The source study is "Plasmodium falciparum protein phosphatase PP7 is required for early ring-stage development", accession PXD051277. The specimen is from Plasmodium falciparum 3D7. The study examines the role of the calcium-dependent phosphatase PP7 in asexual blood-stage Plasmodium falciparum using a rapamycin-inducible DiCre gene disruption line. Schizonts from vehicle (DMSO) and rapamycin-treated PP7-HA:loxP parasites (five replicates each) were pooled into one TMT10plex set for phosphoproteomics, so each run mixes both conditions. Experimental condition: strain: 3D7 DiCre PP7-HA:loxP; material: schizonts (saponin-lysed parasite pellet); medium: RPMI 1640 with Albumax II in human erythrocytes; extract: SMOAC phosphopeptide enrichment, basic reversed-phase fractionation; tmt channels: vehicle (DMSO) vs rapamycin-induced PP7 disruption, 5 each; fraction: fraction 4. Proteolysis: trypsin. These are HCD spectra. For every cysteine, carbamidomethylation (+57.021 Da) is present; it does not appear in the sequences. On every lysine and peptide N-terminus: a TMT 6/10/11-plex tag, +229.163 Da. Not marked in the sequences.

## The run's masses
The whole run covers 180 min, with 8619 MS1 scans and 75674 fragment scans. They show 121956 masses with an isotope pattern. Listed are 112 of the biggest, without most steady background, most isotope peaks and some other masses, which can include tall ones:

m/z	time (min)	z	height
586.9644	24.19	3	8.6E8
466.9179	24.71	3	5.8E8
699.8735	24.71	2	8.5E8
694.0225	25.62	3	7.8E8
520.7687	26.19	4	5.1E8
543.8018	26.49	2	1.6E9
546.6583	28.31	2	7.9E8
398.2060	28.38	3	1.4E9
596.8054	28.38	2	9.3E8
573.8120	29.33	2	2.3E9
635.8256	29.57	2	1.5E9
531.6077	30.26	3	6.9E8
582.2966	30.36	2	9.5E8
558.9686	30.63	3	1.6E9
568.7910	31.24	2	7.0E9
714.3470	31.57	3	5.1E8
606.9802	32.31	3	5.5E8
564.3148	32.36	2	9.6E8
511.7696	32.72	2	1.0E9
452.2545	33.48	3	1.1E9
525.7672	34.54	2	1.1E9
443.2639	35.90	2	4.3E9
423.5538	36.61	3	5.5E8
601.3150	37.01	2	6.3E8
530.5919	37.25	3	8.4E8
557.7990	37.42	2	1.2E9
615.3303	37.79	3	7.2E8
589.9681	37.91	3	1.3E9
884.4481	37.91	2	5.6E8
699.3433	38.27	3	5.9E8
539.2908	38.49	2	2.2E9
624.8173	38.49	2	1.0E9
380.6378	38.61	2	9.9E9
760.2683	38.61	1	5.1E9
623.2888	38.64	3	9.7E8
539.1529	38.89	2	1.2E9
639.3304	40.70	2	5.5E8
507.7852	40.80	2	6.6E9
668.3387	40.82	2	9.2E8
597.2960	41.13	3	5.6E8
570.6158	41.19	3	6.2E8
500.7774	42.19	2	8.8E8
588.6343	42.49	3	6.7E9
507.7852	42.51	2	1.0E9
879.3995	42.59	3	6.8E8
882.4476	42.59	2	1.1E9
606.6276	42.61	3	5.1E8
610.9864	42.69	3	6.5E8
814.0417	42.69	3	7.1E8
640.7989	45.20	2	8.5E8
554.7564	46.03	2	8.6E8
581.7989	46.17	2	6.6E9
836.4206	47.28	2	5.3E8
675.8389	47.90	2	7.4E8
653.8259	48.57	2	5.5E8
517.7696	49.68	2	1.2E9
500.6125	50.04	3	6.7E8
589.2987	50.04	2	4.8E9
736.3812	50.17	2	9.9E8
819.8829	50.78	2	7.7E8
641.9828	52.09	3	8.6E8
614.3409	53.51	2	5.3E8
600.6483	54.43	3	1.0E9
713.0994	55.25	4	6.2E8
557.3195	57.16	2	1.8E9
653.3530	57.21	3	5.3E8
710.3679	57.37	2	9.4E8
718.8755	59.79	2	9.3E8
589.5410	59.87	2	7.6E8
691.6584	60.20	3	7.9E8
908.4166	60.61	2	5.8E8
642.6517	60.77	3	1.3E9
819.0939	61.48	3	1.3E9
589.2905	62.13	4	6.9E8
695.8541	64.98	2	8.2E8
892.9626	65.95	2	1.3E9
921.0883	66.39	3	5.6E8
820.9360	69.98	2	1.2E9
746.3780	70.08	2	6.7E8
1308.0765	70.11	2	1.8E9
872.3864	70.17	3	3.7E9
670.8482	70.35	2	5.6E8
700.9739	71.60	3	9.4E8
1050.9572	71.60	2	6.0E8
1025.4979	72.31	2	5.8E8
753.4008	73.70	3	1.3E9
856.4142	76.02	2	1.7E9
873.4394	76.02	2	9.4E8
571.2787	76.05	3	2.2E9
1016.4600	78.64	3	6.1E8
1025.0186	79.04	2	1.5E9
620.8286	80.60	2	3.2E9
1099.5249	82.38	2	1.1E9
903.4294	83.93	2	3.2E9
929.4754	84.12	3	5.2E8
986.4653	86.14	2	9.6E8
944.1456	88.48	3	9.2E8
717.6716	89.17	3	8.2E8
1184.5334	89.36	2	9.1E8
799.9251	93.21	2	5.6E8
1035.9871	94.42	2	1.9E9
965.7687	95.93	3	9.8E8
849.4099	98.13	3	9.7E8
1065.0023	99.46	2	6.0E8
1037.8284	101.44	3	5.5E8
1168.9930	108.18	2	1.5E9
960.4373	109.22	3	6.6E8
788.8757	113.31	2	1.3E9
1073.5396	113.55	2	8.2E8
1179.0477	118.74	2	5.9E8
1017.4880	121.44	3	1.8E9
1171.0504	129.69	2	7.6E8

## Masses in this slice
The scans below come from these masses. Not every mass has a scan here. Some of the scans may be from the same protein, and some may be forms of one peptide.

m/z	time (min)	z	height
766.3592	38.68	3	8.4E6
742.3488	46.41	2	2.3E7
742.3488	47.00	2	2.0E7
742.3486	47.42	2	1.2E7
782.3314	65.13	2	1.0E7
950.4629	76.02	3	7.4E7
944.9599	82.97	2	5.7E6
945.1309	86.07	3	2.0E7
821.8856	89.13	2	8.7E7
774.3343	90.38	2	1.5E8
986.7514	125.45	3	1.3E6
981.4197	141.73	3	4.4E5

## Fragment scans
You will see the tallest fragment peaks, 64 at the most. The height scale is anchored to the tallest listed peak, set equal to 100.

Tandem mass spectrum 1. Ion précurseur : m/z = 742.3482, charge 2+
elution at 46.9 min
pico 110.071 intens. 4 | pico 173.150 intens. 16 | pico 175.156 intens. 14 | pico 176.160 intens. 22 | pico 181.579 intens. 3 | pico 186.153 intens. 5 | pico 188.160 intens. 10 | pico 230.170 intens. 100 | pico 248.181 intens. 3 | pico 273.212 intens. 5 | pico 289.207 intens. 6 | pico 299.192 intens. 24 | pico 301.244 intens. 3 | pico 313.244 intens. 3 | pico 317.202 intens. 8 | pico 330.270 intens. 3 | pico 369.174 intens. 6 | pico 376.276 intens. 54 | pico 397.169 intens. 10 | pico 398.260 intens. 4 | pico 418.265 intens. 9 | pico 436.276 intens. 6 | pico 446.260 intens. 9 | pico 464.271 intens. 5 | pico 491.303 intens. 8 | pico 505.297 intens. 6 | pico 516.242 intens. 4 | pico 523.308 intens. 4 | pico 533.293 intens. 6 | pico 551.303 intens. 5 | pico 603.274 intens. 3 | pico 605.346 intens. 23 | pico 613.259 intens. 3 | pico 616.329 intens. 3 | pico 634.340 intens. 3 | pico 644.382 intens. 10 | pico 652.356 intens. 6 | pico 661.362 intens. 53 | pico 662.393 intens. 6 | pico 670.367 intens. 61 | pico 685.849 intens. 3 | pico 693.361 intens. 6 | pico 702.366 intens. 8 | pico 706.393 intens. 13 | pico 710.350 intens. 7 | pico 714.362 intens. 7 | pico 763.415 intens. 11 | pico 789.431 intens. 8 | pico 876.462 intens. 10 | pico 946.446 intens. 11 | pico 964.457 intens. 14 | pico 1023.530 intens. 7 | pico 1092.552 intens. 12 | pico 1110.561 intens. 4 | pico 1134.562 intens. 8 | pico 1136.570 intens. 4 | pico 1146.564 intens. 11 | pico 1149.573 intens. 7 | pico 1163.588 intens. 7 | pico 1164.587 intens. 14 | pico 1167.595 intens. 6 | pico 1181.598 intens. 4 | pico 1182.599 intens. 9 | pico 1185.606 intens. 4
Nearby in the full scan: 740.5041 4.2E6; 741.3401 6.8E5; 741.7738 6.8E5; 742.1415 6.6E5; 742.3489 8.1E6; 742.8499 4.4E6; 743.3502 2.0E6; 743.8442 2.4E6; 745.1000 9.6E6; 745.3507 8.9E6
Candidate: S[Phospho]FSM[Oxidation]TNDK [0.55]; alternatively SFS[Phospho]M[Oxidation]TNDK [0.40]
Localization is not certain.
From: Diacylglycerol kinase (PF3D7_1471400, Q8IKC5)
Peak identities, taking the likeliest candidate:
376.276: y1 +K
491.303: y2 +D
605.346: y3 +N
706.393: y4 +T
397.169: b1 +S[Phospho]
789.431: y5-CH4SO
876.462: y6-CH4SO
1023.530: y7-CH4SO
446.260: b2-H3PO4
533.293: b3-H3PO4
613.259: b3-H2O
369.174: a1
516.242: a2
603.274: a3
693.361: precursor-H3PO4++
710.350: precursor-CH4SO++
230.170: whole tag

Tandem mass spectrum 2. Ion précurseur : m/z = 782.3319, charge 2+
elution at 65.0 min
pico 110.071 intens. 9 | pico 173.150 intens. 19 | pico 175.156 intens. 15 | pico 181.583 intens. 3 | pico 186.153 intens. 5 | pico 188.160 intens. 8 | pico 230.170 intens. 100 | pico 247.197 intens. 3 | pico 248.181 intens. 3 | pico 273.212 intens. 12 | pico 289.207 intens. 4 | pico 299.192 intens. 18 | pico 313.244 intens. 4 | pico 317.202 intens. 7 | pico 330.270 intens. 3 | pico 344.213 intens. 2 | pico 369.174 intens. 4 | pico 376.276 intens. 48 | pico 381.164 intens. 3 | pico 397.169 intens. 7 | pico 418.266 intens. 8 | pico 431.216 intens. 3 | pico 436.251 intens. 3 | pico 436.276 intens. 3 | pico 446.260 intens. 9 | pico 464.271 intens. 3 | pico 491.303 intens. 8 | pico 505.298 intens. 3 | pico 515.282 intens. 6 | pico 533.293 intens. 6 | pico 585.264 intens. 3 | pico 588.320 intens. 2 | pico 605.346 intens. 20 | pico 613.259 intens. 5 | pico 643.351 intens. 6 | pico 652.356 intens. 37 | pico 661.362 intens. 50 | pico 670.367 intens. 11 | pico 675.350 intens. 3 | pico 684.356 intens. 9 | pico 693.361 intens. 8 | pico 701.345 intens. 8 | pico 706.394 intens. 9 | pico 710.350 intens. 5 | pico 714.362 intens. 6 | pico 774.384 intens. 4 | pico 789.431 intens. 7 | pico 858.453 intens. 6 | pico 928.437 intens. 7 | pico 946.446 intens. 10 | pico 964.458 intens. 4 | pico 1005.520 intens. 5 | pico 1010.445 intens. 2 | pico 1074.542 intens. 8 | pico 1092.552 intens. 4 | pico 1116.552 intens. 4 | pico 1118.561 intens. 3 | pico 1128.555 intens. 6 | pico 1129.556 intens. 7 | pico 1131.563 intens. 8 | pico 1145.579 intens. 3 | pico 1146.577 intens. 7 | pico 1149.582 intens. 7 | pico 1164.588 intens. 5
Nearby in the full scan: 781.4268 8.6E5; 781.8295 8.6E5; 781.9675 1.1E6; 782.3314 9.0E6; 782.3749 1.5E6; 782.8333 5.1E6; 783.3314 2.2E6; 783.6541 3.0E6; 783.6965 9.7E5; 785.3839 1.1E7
Candidate: S[Phospho]FS[Phospho]M[Oxidation]TNDK [0.90]; alternatively S[Phospho]FSM[Oxidation]T[Phospho]NDK [0.05]
Localization is not certain.
From: Diacylglycerol kinase (PF3D7_1471400, Q8IKC5)
Peak identities, taking the likeliest candidate:
376.276: y1 +K
491.303: y2 +D
605.346: y3 +N
706.394: y4 +T
397.169: b1 +S[Phospho]
588.320: y3-NH3
789.431: y5-CH4SO
446.260: b2-H3PO4
613.259: b3-H3PO4
369.174: a1
230.170: whole tag

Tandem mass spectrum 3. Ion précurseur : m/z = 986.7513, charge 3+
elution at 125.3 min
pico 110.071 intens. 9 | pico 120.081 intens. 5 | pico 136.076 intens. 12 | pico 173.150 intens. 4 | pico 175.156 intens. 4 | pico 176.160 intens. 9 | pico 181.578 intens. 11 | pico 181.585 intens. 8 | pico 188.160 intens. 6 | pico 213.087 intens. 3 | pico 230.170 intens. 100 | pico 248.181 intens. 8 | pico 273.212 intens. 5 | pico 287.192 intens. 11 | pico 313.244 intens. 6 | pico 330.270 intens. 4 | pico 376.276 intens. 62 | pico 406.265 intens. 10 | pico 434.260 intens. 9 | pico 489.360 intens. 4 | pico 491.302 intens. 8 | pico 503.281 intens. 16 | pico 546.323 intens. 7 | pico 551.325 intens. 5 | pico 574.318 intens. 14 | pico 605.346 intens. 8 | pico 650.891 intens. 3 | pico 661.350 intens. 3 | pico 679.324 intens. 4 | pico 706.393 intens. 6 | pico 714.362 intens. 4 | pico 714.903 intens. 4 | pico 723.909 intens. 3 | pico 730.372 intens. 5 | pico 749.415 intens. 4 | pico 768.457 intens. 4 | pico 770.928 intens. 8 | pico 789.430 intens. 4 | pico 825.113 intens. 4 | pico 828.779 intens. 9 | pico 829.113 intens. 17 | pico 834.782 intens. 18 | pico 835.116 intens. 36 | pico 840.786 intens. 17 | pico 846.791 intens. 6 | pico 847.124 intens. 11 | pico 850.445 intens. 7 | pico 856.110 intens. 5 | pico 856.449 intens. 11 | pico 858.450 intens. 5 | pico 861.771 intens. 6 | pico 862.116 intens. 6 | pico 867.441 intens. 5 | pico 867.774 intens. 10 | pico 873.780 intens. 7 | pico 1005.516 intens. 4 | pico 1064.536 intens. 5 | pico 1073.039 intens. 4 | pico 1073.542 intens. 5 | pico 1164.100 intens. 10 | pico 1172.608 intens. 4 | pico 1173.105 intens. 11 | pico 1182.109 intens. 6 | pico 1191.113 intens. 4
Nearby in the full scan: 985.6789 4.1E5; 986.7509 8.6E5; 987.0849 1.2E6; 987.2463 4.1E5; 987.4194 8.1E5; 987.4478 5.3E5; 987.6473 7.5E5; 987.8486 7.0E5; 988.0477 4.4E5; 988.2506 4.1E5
Against scan 2, the neutral mass is about 1394.58 Da heavier. Recurring here: scan 2's y1, y2, y3 and y4.
Candidate: GFS[Phospho]ASS[Phospho]LNNKS[Phospho]FS[Phospho]M[Oxidation]TNDK [0.60]; alternatively GFS[Phospho]ASSLNNKS[Phospho]FS[Phospho]M[Oxidation]T[Phospho]NDK [0.10]; alternatively GFS[Phospho]AS[Phospho]S[Phospho]LNNKSFS[Phospho]M[Oxidation]TNDK [0.05]; alternatively something unlisted [0.25]
Localization is not certain.
From: Diacylglycerol kinase (PF3D7_1471400, Q8IKC5), if the peptide is right
Peak identities, taking the likeliest candidate:
376.276: y1 +K
491.302: y2 +D
605.346: y3 +N
706.393: y4 +T
287.192: b1 +G
434.260: b2 +F
789.430: y5-CH4SO
503.281: b3-H3PO4
574.318: b4-H3PO4
661.350: b5-H3PO4
406.265: a2
120.081: imm F
230.170: whole tag

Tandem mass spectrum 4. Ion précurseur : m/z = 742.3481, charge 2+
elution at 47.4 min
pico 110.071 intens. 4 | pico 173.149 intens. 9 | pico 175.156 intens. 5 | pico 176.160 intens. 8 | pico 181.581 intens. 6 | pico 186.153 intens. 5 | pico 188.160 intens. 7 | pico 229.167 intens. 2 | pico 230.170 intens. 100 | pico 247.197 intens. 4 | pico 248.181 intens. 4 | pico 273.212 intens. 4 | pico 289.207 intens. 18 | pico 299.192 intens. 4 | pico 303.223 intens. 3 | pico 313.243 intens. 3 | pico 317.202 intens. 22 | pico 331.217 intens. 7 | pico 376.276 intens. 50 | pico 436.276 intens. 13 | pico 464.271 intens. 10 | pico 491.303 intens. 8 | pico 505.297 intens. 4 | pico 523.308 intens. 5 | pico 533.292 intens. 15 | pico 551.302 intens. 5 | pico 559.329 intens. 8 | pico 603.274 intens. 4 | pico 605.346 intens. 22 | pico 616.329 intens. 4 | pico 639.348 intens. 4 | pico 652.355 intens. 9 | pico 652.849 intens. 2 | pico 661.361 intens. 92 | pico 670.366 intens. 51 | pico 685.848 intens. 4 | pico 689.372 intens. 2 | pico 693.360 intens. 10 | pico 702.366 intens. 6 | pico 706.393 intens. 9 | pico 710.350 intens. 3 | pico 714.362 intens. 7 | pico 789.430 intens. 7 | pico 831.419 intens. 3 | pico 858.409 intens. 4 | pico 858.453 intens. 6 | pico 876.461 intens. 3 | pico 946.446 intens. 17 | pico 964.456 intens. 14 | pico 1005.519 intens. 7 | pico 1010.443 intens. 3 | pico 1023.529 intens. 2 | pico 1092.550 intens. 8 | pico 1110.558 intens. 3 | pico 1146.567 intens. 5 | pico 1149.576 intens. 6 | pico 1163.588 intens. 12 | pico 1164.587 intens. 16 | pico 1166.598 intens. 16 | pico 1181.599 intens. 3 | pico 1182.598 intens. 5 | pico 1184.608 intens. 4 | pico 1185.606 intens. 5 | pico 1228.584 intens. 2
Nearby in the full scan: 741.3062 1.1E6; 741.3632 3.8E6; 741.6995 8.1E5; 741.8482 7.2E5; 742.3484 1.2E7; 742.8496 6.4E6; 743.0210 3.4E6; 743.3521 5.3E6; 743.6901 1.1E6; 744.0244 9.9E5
Against scan 2, this peptide measures about 79.97 Da lighter. Recurring here: that scan's y1, y2, y3 and y4. Moved by the same mass: scan 2's b1 to 317.202.
Candidate: SFS[Phospho]M[Oxidation]TNDK [0.95]
From: Diacylglycerol kinase (PF3D7_1471400, Q8IKC5)
Peak identities:
376.276: y1 +K
491.303: y2 +D
605.346: y3 +N
706.393: y4 +T
317.202: b1 +S
464.271: b2 +F
689.372: y4-NH3
789.430: y5-CH4SO
533.292: b3-H3PO4
1010.443: b7-H3PO4
289.207: a1
436.276: a2
603.274: a3
693.360: precursor-H3PO4++
710.350: precursor-CH4SO++
230.170: whole tag

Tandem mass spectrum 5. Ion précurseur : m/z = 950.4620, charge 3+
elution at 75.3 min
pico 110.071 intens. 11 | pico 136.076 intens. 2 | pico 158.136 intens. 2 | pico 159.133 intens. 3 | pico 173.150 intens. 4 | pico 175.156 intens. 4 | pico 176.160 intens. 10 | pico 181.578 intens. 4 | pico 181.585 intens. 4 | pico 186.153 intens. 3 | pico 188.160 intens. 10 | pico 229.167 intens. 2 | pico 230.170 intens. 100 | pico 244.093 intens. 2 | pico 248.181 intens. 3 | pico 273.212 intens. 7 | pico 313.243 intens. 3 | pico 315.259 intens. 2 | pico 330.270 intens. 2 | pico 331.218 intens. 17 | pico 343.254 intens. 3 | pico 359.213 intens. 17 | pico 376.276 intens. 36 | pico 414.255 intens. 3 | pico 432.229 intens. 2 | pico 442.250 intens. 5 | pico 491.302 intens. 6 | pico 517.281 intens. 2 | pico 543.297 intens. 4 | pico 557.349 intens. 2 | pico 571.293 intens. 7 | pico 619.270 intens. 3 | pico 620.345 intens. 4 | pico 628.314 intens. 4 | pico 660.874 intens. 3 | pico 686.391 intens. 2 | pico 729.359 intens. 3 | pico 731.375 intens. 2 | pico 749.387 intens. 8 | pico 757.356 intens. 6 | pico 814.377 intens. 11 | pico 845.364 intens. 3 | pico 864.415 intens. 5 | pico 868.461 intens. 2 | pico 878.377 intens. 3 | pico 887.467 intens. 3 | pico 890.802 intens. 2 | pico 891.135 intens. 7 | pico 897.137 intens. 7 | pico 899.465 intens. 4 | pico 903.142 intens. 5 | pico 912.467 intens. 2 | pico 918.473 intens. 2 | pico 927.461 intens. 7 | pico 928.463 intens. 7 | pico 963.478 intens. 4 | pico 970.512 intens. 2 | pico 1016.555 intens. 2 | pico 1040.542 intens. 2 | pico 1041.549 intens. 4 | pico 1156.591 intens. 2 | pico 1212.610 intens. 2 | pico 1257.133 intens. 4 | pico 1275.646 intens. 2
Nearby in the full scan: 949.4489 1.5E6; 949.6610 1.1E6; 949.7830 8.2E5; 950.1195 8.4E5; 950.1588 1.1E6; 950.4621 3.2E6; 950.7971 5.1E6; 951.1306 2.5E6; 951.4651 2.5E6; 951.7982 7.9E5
Candidate: EM[Oxidation]EGEGILNGSS[Phospho]KVDEEDK [0.50]; alternatively EM[Oxidation]EGEGILNGS[Phospho]SKVDEEDK [0.45]
Localization is not certain.
From: Diacylglycerol kinase (PF3D7_1471400, Q8IKC5)
Peak identities, taking the likeliest candidate:
376.276: y1 +K
491.302: y2 +D
620.345: y3 +E
749.387: y4 +E
864.415: y5 +D
963.478: y6 +V
660.874: y7++ +K
359.213: b1 +E
878.377: b6
731.375: y4-H2O
442.250: b2-CH4SO
571.293: b3-CH4SO
628.314: b4-CH4SO
757.356: b5-CH4SO
814.377: b6-CH4SO
927.461: b7-CH4SO
1040.542: b8-CH4SO
331.218: a1
244.093: internal GEG
230.170: whole tag
928.463: b7-CH4SO M+1

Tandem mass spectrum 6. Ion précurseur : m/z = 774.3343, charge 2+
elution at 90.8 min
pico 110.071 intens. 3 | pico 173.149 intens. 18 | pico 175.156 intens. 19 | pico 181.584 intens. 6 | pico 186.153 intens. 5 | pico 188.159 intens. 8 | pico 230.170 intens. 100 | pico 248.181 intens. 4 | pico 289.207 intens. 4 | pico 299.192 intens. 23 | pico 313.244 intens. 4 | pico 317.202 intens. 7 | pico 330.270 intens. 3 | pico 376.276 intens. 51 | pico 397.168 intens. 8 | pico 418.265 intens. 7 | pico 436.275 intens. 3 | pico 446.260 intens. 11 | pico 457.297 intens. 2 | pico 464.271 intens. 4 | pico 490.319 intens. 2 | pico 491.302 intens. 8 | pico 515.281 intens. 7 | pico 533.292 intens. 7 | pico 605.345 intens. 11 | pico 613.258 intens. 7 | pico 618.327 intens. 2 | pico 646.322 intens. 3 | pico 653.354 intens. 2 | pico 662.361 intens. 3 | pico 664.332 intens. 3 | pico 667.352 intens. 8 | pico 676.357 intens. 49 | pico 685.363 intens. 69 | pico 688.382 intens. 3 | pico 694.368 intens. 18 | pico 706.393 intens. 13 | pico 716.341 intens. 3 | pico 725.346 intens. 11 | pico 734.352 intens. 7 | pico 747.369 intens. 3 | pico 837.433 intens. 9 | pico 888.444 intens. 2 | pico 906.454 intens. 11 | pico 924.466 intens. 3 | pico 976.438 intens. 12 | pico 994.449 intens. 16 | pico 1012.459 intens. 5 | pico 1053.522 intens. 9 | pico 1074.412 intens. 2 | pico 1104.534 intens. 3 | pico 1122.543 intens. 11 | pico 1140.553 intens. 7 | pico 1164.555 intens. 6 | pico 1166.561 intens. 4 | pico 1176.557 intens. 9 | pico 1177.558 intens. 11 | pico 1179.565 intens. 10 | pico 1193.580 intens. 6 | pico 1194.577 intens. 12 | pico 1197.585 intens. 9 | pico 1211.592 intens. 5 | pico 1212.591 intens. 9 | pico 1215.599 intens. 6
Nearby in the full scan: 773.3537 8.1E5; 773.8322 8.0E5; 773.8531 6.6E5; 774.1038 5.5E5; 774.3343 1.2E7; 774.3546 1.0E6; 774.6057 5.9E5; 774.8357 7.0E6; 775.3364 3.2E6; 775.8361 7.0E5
Relative to scan 2, this peptide measures about 16.00 Da lighter. Shared peaks include scan 2's b1, y1, y2, y3 and y4.
Candidate: S[Phospho]FS[Phospho]MTNDK [0.80]; alternatively S[Phospho]FSMT[Phospho]NDK [0.15]
Localization is not certain.
From: Diacylglycerol kinase (PF3D7_1471400, Q8IKC5)
Peak identities, taking the likeliest candidate:
376.276: y1 +K
491.302: y2 +D
605.345: y3 +N
706.393: y4 +T
837.433: y5 +M
397.168: b1 +S[Phospho]
688.382: y4-H2O
906.454: y6-H3PO4
1053.522: y7-H3PO4
446.260: b2-H3PO4
613.258: b3-H3PO4
1074.412: b7-H3PO4
725.346: precursor-H3PO4++
230.170: whole tag

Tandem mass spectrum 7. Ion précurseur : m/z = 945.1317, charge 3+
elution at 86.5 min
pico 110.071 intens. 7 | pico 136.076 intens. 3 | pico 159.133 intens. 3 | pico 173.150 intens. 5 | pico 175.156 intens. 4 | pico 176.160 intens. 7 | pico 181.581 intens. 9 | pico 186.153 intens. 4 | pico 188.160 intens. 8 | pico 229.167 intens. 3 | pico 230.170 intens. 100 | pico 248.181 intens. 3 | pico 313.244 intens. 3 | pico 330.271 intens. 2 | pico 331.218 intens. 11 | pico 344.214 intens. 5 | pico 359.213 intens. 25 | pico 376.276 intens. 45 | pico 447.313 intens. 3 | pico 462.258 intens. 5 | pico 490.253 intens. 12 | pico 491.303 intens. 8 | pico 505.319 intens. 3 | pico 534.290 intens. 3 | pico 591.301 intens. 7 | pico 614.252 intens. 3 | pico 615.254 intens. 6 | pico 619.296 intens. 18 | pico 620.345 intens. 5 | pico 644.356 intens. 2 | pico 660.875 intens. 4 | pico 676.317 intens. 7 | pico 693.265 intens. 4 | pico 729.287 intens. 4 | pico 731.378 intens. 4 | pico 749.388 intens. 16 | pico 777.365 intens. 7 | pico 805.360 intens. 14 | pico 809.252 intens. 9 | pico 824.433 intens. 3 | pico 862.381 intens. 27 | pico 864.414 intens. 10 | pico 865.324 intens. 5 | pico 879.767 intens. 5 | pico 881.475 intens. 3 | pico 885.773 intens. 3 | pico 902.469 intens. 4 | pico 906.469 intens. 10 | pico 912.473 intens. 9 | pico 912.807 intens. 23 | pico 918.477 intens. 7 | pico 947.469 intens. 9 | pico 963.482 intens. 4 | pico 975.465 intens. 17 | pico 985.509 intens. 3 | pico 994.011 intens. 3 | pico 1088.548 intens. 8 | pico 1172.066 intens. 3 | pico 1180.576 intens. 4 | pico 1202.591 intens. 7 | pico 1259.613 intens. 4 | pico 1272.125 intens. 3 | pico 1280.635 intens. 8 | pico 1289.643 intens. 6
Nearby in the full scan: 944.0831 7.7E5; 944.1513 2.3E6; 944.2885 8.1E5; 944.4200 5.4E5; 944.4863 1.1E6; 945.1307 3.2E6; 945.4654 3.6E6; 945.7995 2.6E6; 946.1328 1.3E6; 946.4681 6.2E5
Candidate: EMEGEGILNGSS[Phospho]KVDEEDK [0.60]; alternatively EMEGEGILNGS[Phospho]SKVDEEDK [0.40]
Localization is not certain.
From: Diacylglycerol kinase (PF3D7_1471400, Q8IKC5)
Peak identities, taking the likeliest candidate:
376.276: y1 +K
491.303: y2 +D
620.345: y3 +E
749.388: y4 +E
864.414: y5 +D
963.482: y6 +V
660.875: y7++ +K
359.213: b1 +E
490.253: b2 +M
619.296: b3 +E
676.317: b4 +G
805.360: b5 +E
862.381: b6 +G
975.465: b7 +I
1088.548: b8 +L
1202.591: b9 +N
1259.613: b10 +G
731.378: y4-H2O
824.433: y11-H3PO4++
994.011: b15-H3PO4++
1180.576: b18-H3PO4++
331.218: a1
462.258: a2
591.301: a3
777.365: a5
947.469: a7
912.473: precursor-H3PO4+++
230.170: whole tag
912.807: precursor-H3PO4+++ M+1

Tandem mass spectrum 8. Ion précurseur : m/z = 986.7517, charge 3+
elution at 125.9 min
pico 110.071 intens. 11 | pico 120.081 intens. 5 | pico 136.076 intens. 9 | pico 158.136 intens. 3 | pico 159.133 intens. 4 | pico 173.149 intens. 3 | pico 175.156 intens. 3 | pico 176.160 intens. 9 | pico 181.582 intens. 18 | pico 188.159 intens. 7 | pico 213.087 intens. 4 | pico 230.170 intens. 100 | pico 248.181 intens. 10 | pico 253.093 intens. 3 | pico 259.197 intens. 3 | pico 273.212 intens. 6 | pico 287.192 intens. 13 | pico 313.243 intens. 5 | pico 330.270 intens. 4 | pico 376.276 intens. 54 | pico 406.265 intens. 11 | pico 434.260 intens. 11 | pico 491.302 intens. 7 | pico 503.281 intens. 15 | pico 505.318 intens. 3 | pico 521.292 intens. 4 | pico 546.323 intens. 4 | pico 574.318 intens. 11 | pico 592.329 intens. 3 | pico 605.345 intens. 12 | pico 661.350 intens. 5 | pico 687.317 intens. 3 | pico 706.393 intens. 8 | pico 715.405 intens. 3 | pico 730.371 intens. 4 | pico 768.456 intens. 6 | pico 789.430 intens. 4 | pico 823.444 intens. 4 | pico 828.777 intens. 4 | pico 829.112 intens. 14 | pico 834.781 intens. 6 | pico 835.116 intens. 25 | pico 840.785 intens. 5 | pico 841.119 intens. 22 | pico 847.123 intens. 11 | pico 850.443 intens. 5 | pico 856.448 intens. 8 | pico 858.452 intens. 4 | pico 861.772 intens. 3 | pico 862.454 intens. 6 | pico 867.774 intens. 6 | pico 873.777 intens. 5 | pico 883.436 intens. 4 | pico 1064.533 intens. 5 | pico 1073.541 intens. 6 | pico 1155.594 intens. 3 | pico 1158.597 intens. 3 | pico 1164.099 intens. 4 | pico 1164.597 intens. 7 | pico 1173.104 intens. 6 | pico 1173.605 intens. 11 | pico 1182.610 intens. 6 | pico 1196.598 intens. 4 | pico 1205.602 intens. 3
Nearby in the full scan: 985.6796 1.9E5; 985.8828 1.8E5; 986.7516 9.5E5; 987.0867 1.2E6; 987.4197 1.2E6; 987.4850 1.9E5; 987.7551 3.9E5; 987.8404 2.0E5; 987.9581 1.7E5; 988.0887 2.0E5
Compared with scan 2, the neutral mass is about 1394.58 Da heavier. The peaks in common include scan 2's y1, y2, y3 and y4.
Candidate: GFSAS[Phospho]S[Phospho]LNNKS[Phospho]FS[Phospho]M[Oxidation]TNDK [0.85]; alternatively something unlisted [0.15]
From: Diacylglycerol kinase (PF3D7_1471400, Q8IKC5)
Peak identities:
376.276: y1 +K
491.302: y2 +D
605.345: y3 +N
706.393: y4 +T
287.192: b1 +G
434.260: b2 +F
521.292: b3 +S
592.329: b4 +A
789.430: y5-CH4SO
503.281: b3-H2O
574.318: b4-H2O
661.350: b5-H3PO4
259.197: a1
406.265: a2
120.081: imm F
230.170: whole tag

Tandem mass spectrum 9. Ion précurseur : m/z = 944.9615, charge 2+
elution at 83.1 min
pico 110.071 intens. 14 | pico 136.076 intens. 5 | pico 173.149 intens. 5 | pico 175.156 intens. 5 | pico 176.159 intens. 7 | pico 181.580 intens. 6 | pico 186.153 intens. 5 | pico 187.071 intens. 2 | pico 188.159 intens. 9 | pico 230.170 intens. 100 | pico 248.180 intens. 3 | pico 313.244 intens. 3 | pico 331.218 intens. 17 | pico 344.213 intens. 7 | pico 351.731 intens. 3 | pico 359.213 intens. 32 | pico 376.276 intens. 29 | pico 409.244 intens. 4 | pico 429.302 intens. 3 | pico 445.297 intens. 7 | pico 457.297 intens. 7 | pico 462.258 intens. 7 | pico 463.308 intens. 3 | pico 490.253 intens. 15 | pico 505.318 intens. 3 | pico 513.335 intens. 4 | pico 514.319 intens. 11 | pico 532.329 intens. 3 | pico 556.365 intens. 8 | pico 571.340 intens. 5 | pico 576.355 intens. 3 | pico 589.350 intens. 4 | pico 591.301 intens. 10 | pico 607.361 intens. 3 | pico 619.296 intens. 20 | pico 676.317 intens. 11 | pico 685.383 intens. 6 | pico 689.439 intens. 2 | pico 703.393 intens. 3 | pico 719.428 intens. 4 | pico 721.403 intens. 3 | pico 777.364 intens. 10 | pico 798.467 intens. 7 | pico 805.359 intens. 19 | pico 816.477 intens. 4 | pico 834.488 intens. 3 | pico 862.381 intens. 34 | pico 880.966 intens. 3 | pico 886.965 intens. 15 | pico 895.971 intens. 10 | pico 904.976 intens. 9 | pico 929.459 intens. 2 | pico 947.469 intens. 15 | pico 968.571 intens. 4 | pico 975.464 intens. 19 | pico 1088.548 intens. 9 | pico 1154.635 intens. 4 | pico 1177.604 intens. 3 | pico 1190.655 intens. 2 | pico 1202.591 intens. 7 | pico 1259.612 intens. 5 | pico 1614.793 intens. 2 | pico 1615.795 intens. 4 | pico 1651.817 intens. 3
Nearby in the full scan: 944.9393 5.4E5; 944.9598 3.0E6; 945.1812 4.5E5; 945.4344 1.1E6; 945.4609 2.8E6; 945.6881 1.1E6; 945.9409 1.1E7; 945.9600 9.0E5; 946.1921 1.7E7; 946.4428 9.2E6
Candidate: EMEGEGILNGS[Phospho]SK [0.65]; alternatively EMEGEGILNGSS[Phospho]K [0.35]
Localization is not certain.
From: Diacylglycerol kinase (PF3D7_1471400, Q8IKC5)
Peak identities, taking the likeliest candidate:
376.276: y1 +K
463.308: y2 +S
359.213: b1 +E
490.253: b2 +M
619.296: b3 +E
676.317: b4 +G
805.359: b5 +E
862.381: b6 +G
975.464: b7 +I
1088.548: b8 +L
1202.591: b9 +N
1259.612: b10 +G
445.297: y2-H2O
532.329: y3-H3PO4
589.350: y4-H3PO4
703.393: y5-H3PO4
816.477: y6-H3PO4
331.218: a1
462.258: a2
591.301: a3
777.364: a5
947.469: a7
895.971: precursor-H3PO4++
187.071: internal EG
230.170: whole tag

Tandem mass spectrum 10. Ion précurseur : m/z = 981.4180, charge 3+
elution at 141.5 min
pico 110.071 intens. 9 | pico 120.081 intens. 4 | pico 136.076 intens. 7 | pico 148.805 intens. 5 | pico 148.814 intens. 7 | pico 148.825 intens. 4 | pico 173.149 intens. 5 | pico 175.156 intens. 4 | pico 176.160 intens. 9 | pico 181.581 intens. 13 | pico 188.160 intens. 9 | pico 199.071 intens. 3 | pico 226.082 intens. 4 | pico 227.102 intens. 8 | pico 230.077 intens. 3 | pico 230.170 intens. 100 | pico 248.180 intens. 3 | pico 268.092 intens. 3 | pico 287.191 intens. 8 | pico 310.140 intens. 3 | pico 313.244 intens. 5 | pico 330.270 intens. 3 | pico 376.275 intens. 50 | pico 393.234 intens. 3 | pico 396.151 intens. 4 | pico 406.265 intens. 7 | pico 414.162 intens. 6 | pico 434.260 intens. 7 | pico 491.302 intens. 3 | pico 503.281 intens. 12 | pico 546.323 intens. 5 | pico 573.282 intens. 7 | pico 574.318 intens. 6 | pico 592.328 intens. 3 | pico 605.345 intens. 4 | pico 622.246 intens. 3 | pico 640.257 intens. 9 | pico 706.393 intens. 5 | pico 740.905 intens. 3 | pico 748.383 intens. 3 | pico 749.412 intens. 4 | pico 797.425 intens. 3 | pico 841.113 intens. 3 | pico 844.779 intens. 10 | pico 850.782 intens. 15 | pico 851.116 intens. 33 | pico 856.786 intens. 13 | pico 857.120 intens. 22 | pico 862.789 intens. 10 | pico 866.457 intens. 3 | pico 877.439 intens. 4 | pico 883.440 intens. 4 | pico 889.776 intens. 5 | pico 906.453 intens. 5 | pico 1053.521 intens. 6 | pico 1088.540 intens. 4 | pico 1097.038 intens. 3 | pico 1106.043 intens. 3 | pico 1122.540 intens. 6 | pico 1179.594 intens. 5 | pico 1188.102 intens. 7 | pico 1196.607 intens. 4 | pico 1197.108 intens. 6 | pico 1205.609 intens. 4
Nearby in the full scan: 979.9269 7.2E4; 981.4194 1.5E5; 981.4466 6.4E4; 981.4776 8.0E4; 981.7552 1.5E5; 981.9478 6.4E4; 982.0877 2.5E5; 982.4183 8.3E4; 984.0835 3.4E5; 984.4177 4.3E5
Compared with scan 8, this peptide measures about 16.00 Da lighter. Shared peaks include that scan's b1, b2, y1, y2, y3 and y4.
Candidate: GFS[Phospho]AS[Phospho]S[Phospho]LNNKSFS[Phospho]MTNDK [0.60]; alternatively GFSAS[Phospho]S[Phospho]LNNKS[Phospho]FS[Phospho]MTNDK [0.10]; alternatively GFS[Phospho]ASS[Phospho]LNNKS[Phospho]FS[Phospho]MTNDK [0.10]; alternatively GFS[Phospho]AS[Phospho]SLNNKS[Phospho]FS[Phospho]MTNDK [0.05]; alternatively something unlisted [0.15]
Localization is not certain.
From: Diacylglycerol kinase (PF3D7_1471400, Q8IKC5)
Peak identities, taking the likeliest candidate:
376.275: y1 +K
491.302: y2 +D
605.345: y3 +N
706.393: y4 +T
287.191: b1 +G
434.260: b2 +F
906.453: y6-H3PO4
1053.521: y7-H3PO4
749.412: y9-H3PO4++
503.281: b3-H3PO4
574.318: b4-H3PO4
406.265: a2
120.081: imm F
230.170: whole tag

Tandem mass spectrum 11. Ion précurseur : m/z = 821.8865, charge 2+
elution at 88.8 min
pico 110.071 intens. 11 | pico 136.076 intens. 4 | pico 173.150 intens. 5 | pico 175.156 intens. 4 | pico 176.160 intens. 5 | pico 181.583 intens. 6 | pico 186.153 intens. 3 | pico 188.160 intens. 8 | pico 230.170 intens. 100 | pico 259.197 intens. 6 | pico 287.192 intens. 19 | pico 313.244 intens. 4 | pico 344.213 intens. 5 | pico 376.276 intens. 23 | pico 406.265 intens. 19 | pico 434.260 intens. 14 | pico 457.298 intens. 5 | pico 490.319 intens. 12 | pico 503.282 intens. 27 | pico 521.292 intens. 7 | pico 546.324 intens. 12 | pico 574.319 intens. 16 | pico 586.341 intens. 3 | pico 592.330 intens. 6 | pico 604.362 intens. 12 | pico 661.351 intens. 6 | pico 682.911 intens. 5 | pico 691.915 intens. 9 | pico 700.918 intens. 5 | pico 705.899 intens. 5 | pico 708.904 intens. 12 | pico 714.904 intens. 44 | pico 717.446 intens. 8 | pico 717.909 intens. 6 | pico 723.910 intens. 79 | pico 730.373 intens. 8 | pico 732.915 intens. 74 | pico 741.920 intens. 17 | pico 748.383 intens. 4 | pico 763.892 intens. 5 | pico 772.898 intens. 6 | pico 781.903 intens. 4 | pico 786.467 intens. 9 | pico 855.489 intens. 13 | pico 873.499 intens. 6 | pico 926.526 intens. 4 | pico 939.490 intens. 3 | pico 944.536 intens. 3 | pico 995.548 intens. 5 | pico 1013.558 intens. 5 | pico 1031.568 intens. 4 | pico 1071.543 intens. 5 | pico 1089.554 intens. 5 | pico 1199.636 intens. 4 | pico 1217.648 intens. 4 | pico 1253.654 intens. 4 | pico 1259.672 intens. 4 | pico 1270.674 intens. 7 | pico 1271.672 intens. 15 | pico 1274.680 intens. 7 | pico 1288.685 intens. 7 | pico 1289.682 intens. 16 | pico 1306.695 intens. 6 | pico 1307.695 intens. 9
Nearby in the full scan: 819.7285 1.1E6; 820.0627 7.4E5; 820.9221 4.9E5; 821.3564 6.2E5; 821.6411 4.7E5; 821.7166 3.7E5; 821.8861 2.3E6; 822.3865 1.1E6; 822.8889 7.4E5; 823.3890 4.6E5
Relative to scan 8, this peptide measures about 1315.47 Da lighter. Recurring here: scan 8's b1, b2 and y1.
Candidate: GFS[Phospho]ASS[Phospho]LNNK [0.80]; alternatively GFSAS[Phospho]S[Phospho]LNNK [0.15]
Localization is not certain.
From: Diacylglycerol kinase (PF3D7_1471400, Q8IKC5)
Peak identities, taking the likeliest candidate:
376.276: y1 +K
490.319: y2 +N
604.362: y3 +N
717.446: y4 +L
287.192: b1 +G
434.260: b2 +F
786.467: y5-H3PO4
873.499: y6-H3PO4
944.536: y7-H3PO4
503.282: b3-H3PO4
574.319: b4-H3PO4
661.351: b5-H3PO4
259.197: a1
406.265: a2
772.898: precursor-H3PO4++
230.170: whole tag

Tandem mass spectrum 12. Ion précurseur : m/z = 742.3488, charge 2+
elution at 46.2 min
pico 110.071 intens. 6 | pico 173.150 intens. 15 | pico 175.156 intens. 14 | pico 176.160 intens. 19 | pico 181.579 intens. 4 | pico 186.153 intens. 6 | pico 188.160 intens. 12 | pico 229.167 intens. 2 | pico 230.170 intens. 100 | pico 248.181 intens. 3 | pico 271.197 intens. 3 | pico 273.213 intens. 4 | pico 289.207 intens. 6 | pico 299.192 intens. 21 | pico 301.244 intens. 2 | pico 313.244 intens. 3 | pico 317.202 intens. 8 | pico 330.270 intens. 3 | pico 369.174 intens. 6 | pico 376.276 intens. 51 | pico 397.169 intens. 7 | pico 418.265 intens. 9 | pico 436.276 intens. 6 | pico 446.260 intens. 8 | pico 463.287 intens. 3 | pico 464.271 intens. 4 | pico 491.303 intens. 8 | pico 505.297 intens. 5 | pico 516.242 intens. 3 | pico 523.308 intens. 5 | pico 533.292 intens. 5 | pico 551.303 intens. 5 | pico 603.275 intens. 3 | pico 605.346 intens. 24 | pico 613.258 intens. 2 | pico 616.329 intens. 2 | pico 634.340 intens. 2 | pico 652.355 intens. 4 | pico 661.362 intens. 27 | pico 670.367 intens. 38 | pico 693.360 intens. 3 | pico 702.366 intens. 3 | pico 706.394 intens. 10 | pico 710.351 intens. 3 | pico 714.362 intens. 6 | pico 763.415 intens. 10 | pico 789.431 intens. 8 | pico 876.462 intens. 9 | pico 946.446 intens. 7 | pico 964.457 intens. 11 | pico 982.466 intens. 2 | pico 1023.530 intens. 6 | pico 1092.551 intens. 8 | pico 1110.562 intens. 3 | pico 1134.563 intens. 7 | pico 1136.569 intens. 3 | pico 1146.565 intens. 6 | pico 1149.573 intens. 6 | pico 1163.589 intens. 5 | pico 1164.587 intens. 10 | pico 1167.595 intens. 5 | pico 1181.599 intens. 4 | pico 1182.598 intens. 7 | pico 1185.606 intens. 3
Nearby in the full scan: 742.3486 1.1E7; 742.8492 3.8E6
The same precursor as scan 4. A modification may sit on another residue here, which would move the fragments between the two sites. Recurring here: scan 4's y1, y2, y3 and y4.
Candidate: S[Phospho]FSM[Oxidation]TNDK [0.55]; alternatively SFS[Phospho]M[Oxidation]TNDK [0.40]
Localization is not certain.
From: Diacylglycerol kinase (PF3D7_1471400, Q8IKC5)
Peak identities, taking the likeliest candidate:
376.276: y1 +K
491.303: y2 +D
605.346: y3 +N
706.394: y4 +T
397.169: b1 +S[Phospho]
789.431: y5-CH4SO
876.462: y6-CH4SO
1023.530: y7-CH4SO
446.260: b2-H3PO4
533.292: b3-H3PO4
613.258: b3-H2O
369.174: a1
516.242: a2
603.275: a3
693.360: precursor-H3PO4++
710.351: precursor-CH4SO++
230.170: whole tag

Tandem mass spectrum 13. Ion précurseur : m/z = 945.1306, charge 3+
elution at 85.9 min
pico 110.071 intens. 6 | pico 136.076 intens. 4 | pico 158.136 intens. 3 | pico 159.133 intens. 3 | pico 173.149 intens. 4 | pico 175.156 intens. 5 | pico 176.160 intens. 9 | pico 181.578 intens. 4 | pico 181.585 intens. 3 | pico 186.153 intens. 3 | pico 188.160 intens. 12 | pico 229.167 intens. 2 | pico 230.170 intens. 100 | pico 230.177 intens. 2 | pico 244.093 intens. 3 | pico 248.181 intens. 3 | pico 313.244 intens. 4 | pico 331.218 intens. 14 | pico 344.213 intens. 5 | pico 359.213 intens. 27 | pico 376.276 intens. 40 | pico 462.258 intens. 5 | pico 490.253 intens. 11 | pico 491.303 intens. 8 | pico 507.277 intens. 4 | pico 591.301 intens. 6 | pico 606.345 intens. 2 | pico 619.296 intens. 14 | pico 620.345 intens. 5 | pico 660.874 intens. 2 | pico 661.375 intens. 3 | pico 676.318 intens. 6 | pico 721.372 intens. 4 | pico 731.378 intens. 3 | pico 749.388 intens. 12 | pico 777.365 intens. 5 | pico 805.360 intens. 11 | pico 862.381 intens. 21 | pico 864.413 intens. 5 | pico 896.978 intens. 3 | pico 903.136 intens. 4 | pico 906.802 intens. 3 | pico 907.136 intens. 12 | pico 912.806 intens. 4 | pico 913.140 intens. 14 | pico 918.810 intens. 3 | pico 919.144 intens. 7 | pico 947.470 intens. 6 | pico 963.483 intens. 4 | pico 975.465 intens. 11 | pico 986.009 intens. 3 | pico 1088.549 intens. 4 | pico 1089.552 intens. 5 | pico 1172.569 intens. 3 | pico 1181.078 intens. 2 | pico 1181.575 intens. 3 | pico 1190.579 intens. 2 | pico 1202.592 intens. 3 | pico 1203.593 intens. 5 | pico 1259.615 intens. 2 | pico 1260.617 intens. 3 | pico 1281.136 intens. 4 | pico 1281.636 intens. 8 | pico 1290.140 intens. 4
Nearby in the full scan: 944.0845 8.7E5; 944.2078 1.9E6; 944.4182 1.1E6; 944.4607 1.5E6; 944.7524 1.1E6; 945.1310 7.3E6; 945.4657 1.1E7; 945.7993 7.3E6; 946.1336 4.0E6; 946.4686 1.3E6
Candidate: EMEGEGILNGSS[Phospho]KVDEEDK [0.50]; alternatively EMEGEGILNGS[Phospho]SKVDEEDK [0.45]
Localization is not certain.
From: Diacylglycerol kinase (PF3D7_1471400, Q8IKC5)
Peak identities, taking the likeliest candidate:
376.276: y1 +K
491.303: y2 +D
620.345: y3 +E
749.388: y4 +E
864.413: y5 +D
963.483: y6 +V
660.874: y7++ +K
1172.569: y17++
359.213: b1 +E
490.253: b2 +M
619.296: b3 +E
676.318: b4 +G
805.360: b5 +E
862.381: b6 +G
975.465: b7 +I
1088.549: b8 +L
1202.592: b9 +N
1259.615: b10 +G
731.378: y4-H2O
331.218: a1
462.258: a2
591.301: a3
777.365: a5
947.470: a7
244.093: internal GEG
230.170: whole tag
661.375: y7++ M+1
1089.552: b8 M+1
1260.617: b10 M+1

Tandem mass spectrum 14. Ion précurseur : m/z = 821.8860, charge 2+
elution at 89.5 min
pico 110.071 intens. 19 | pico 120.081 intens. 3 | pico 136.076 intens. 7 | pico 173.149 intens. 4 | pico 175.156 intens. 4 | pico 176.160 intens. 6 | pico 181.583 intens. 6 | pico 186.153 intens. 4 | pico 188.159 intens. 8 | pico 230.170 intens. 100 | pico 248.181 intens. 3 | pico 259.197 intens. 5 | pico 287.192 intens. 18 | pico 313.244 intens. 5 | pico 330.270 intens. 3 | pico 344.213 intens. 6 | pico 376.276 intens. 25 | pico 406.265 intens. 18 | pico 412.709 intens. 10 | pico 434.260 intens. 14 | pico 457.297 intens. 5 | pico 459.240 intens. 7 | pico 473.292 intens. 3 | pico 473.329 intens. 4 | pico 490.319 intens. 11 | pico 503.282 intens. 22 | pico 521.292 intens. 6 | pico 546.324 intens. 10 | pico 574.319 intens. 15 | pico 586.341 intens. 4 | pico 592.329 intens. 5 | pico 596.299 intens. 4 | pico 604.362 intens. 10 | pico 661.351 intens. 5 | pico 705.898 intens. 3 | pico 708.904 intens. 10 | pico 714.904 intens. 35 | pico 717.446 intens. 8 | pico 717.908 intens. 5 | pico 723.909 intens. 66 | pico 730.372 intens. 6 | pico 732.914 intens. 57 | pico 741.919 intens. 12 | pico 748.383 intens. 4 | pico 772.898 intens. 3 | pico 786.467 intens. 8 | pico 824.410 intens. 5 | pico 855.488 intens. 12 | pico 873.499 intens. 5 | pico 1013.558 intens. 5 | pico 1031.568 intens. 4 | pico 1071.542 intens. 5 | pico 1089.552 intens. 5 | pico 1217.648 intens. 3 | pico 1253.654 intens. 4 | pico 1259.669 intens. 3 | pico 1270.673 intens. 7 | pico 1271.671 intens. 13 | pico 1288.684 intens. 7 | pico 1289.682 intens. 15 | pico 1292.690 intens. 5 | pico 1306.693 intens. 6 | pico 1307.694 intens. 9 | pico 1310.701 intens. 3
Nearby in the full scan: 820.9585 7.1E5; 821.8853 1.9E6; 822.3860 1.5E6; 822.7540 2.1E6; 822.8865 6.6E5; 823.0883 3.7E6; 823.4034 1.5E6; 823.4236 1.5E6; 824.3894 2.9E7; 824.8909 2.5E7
Relative to scan 8, this peptide measures about 1315.48 Da lighter. Recurring here: scan 8's b1, b2, b3, b4 and y1.
Candidate: GFSAS[Phospho]S[Phospho]LNNK [0.70]; alternatively GFS[Phospho]ASS[Phospho]LNNK [0.30]
Localization is not certain.
From: Diacylglycerol kinase (PF3D7_1471400, Q8IKC5)
Peak identities, taking the likeliest candidate:
376.276: y1 +K
490.319: y2 +N
604.362: y3 +N
717.446: y4 +L
287.192: b1 +G
434.260: b2 +F
521.292: b3 +S
592.329: b4 +A
473.292: y2-NH3
786.467: y5-H3PO4
503.282: b3-H2O
574.319: b4-H2O
661.351: b5-H3PO4
259.197: a1
406.265: a2
772.898: precursor-H3PO4++
120.081: imm F
230.170: whole tag

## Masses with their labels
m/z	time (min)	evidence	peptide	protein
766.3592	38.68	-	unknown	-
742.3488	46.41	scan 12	S[Phospho]FSM[Oxidation]TNDK (site uncertain)	Diacylglycerol kinase (Q8IKC5)
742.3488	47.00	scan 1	S[Phospho]FSM[Oxidation]TNDK (site uncertain)	Diacylglycerol kinase (Q8IKC5)
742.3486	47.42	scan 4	SFS[Phospho]M[Oxidation]TNDK	Diacylglycerol kinase (Q8IKC5)
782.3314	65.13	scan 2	S[Phospho]FS[Phospho]M[Oxidation]TNDK (site uncertain)	Diacylglycerol kinase (Q8IKC5)
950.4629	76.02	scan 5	EM[Oxidation]EGEGILNGSS[Phospho]KVDEEDK (site uncertain)	Diacylglycerol kinase (Q8IKC5)
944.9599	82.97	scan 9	EMEGEGILNGS[Phospho]SK (site uncertain)	Diacylglycerol kinase (Q8IKC5)
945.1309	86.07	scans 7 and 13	EMEGEGILNGSS[Phospho]KVDEEDK (site uncertain)	Diacylglycerol kinase (Q8IKC5)
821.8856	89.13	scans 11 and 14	GFS[Phospho]ASS[Phospho]LNNK (site uncertain)	Diacylglycerol kinase (Q8IKC5)
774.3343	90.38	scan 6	S[Phospho]FS[Phospho]MTNDK (site uncertain)	Diacylglycerol kinase (Q8IKC5)
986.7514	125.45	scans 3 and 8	GFSAS[Phospho]S[Phospho]LNNKS[Phospho]FS[Phospho]M[Oxidation]TNDK	Diacylglycerol kinase (Q8IKC5)
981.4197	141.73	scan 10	GFS[Phospho]AS[Phospho]S[Phospho]LNNKSFS[Phospho]MTNDK (site uncertain)	Diacylglycerol kinase (Q8IKC5)

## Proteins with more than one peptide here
- Scans 1, 2, 4, 5, 6, 7, 8, 9, 10, 11, 12, 13 and 14: 5 peptides of Diacylglycerol kinase (PF3D7_1471400, Q8IKC5). These scans cover residues 71-88 and 97-115 of its 499 residues. Scan 3 may belong here too.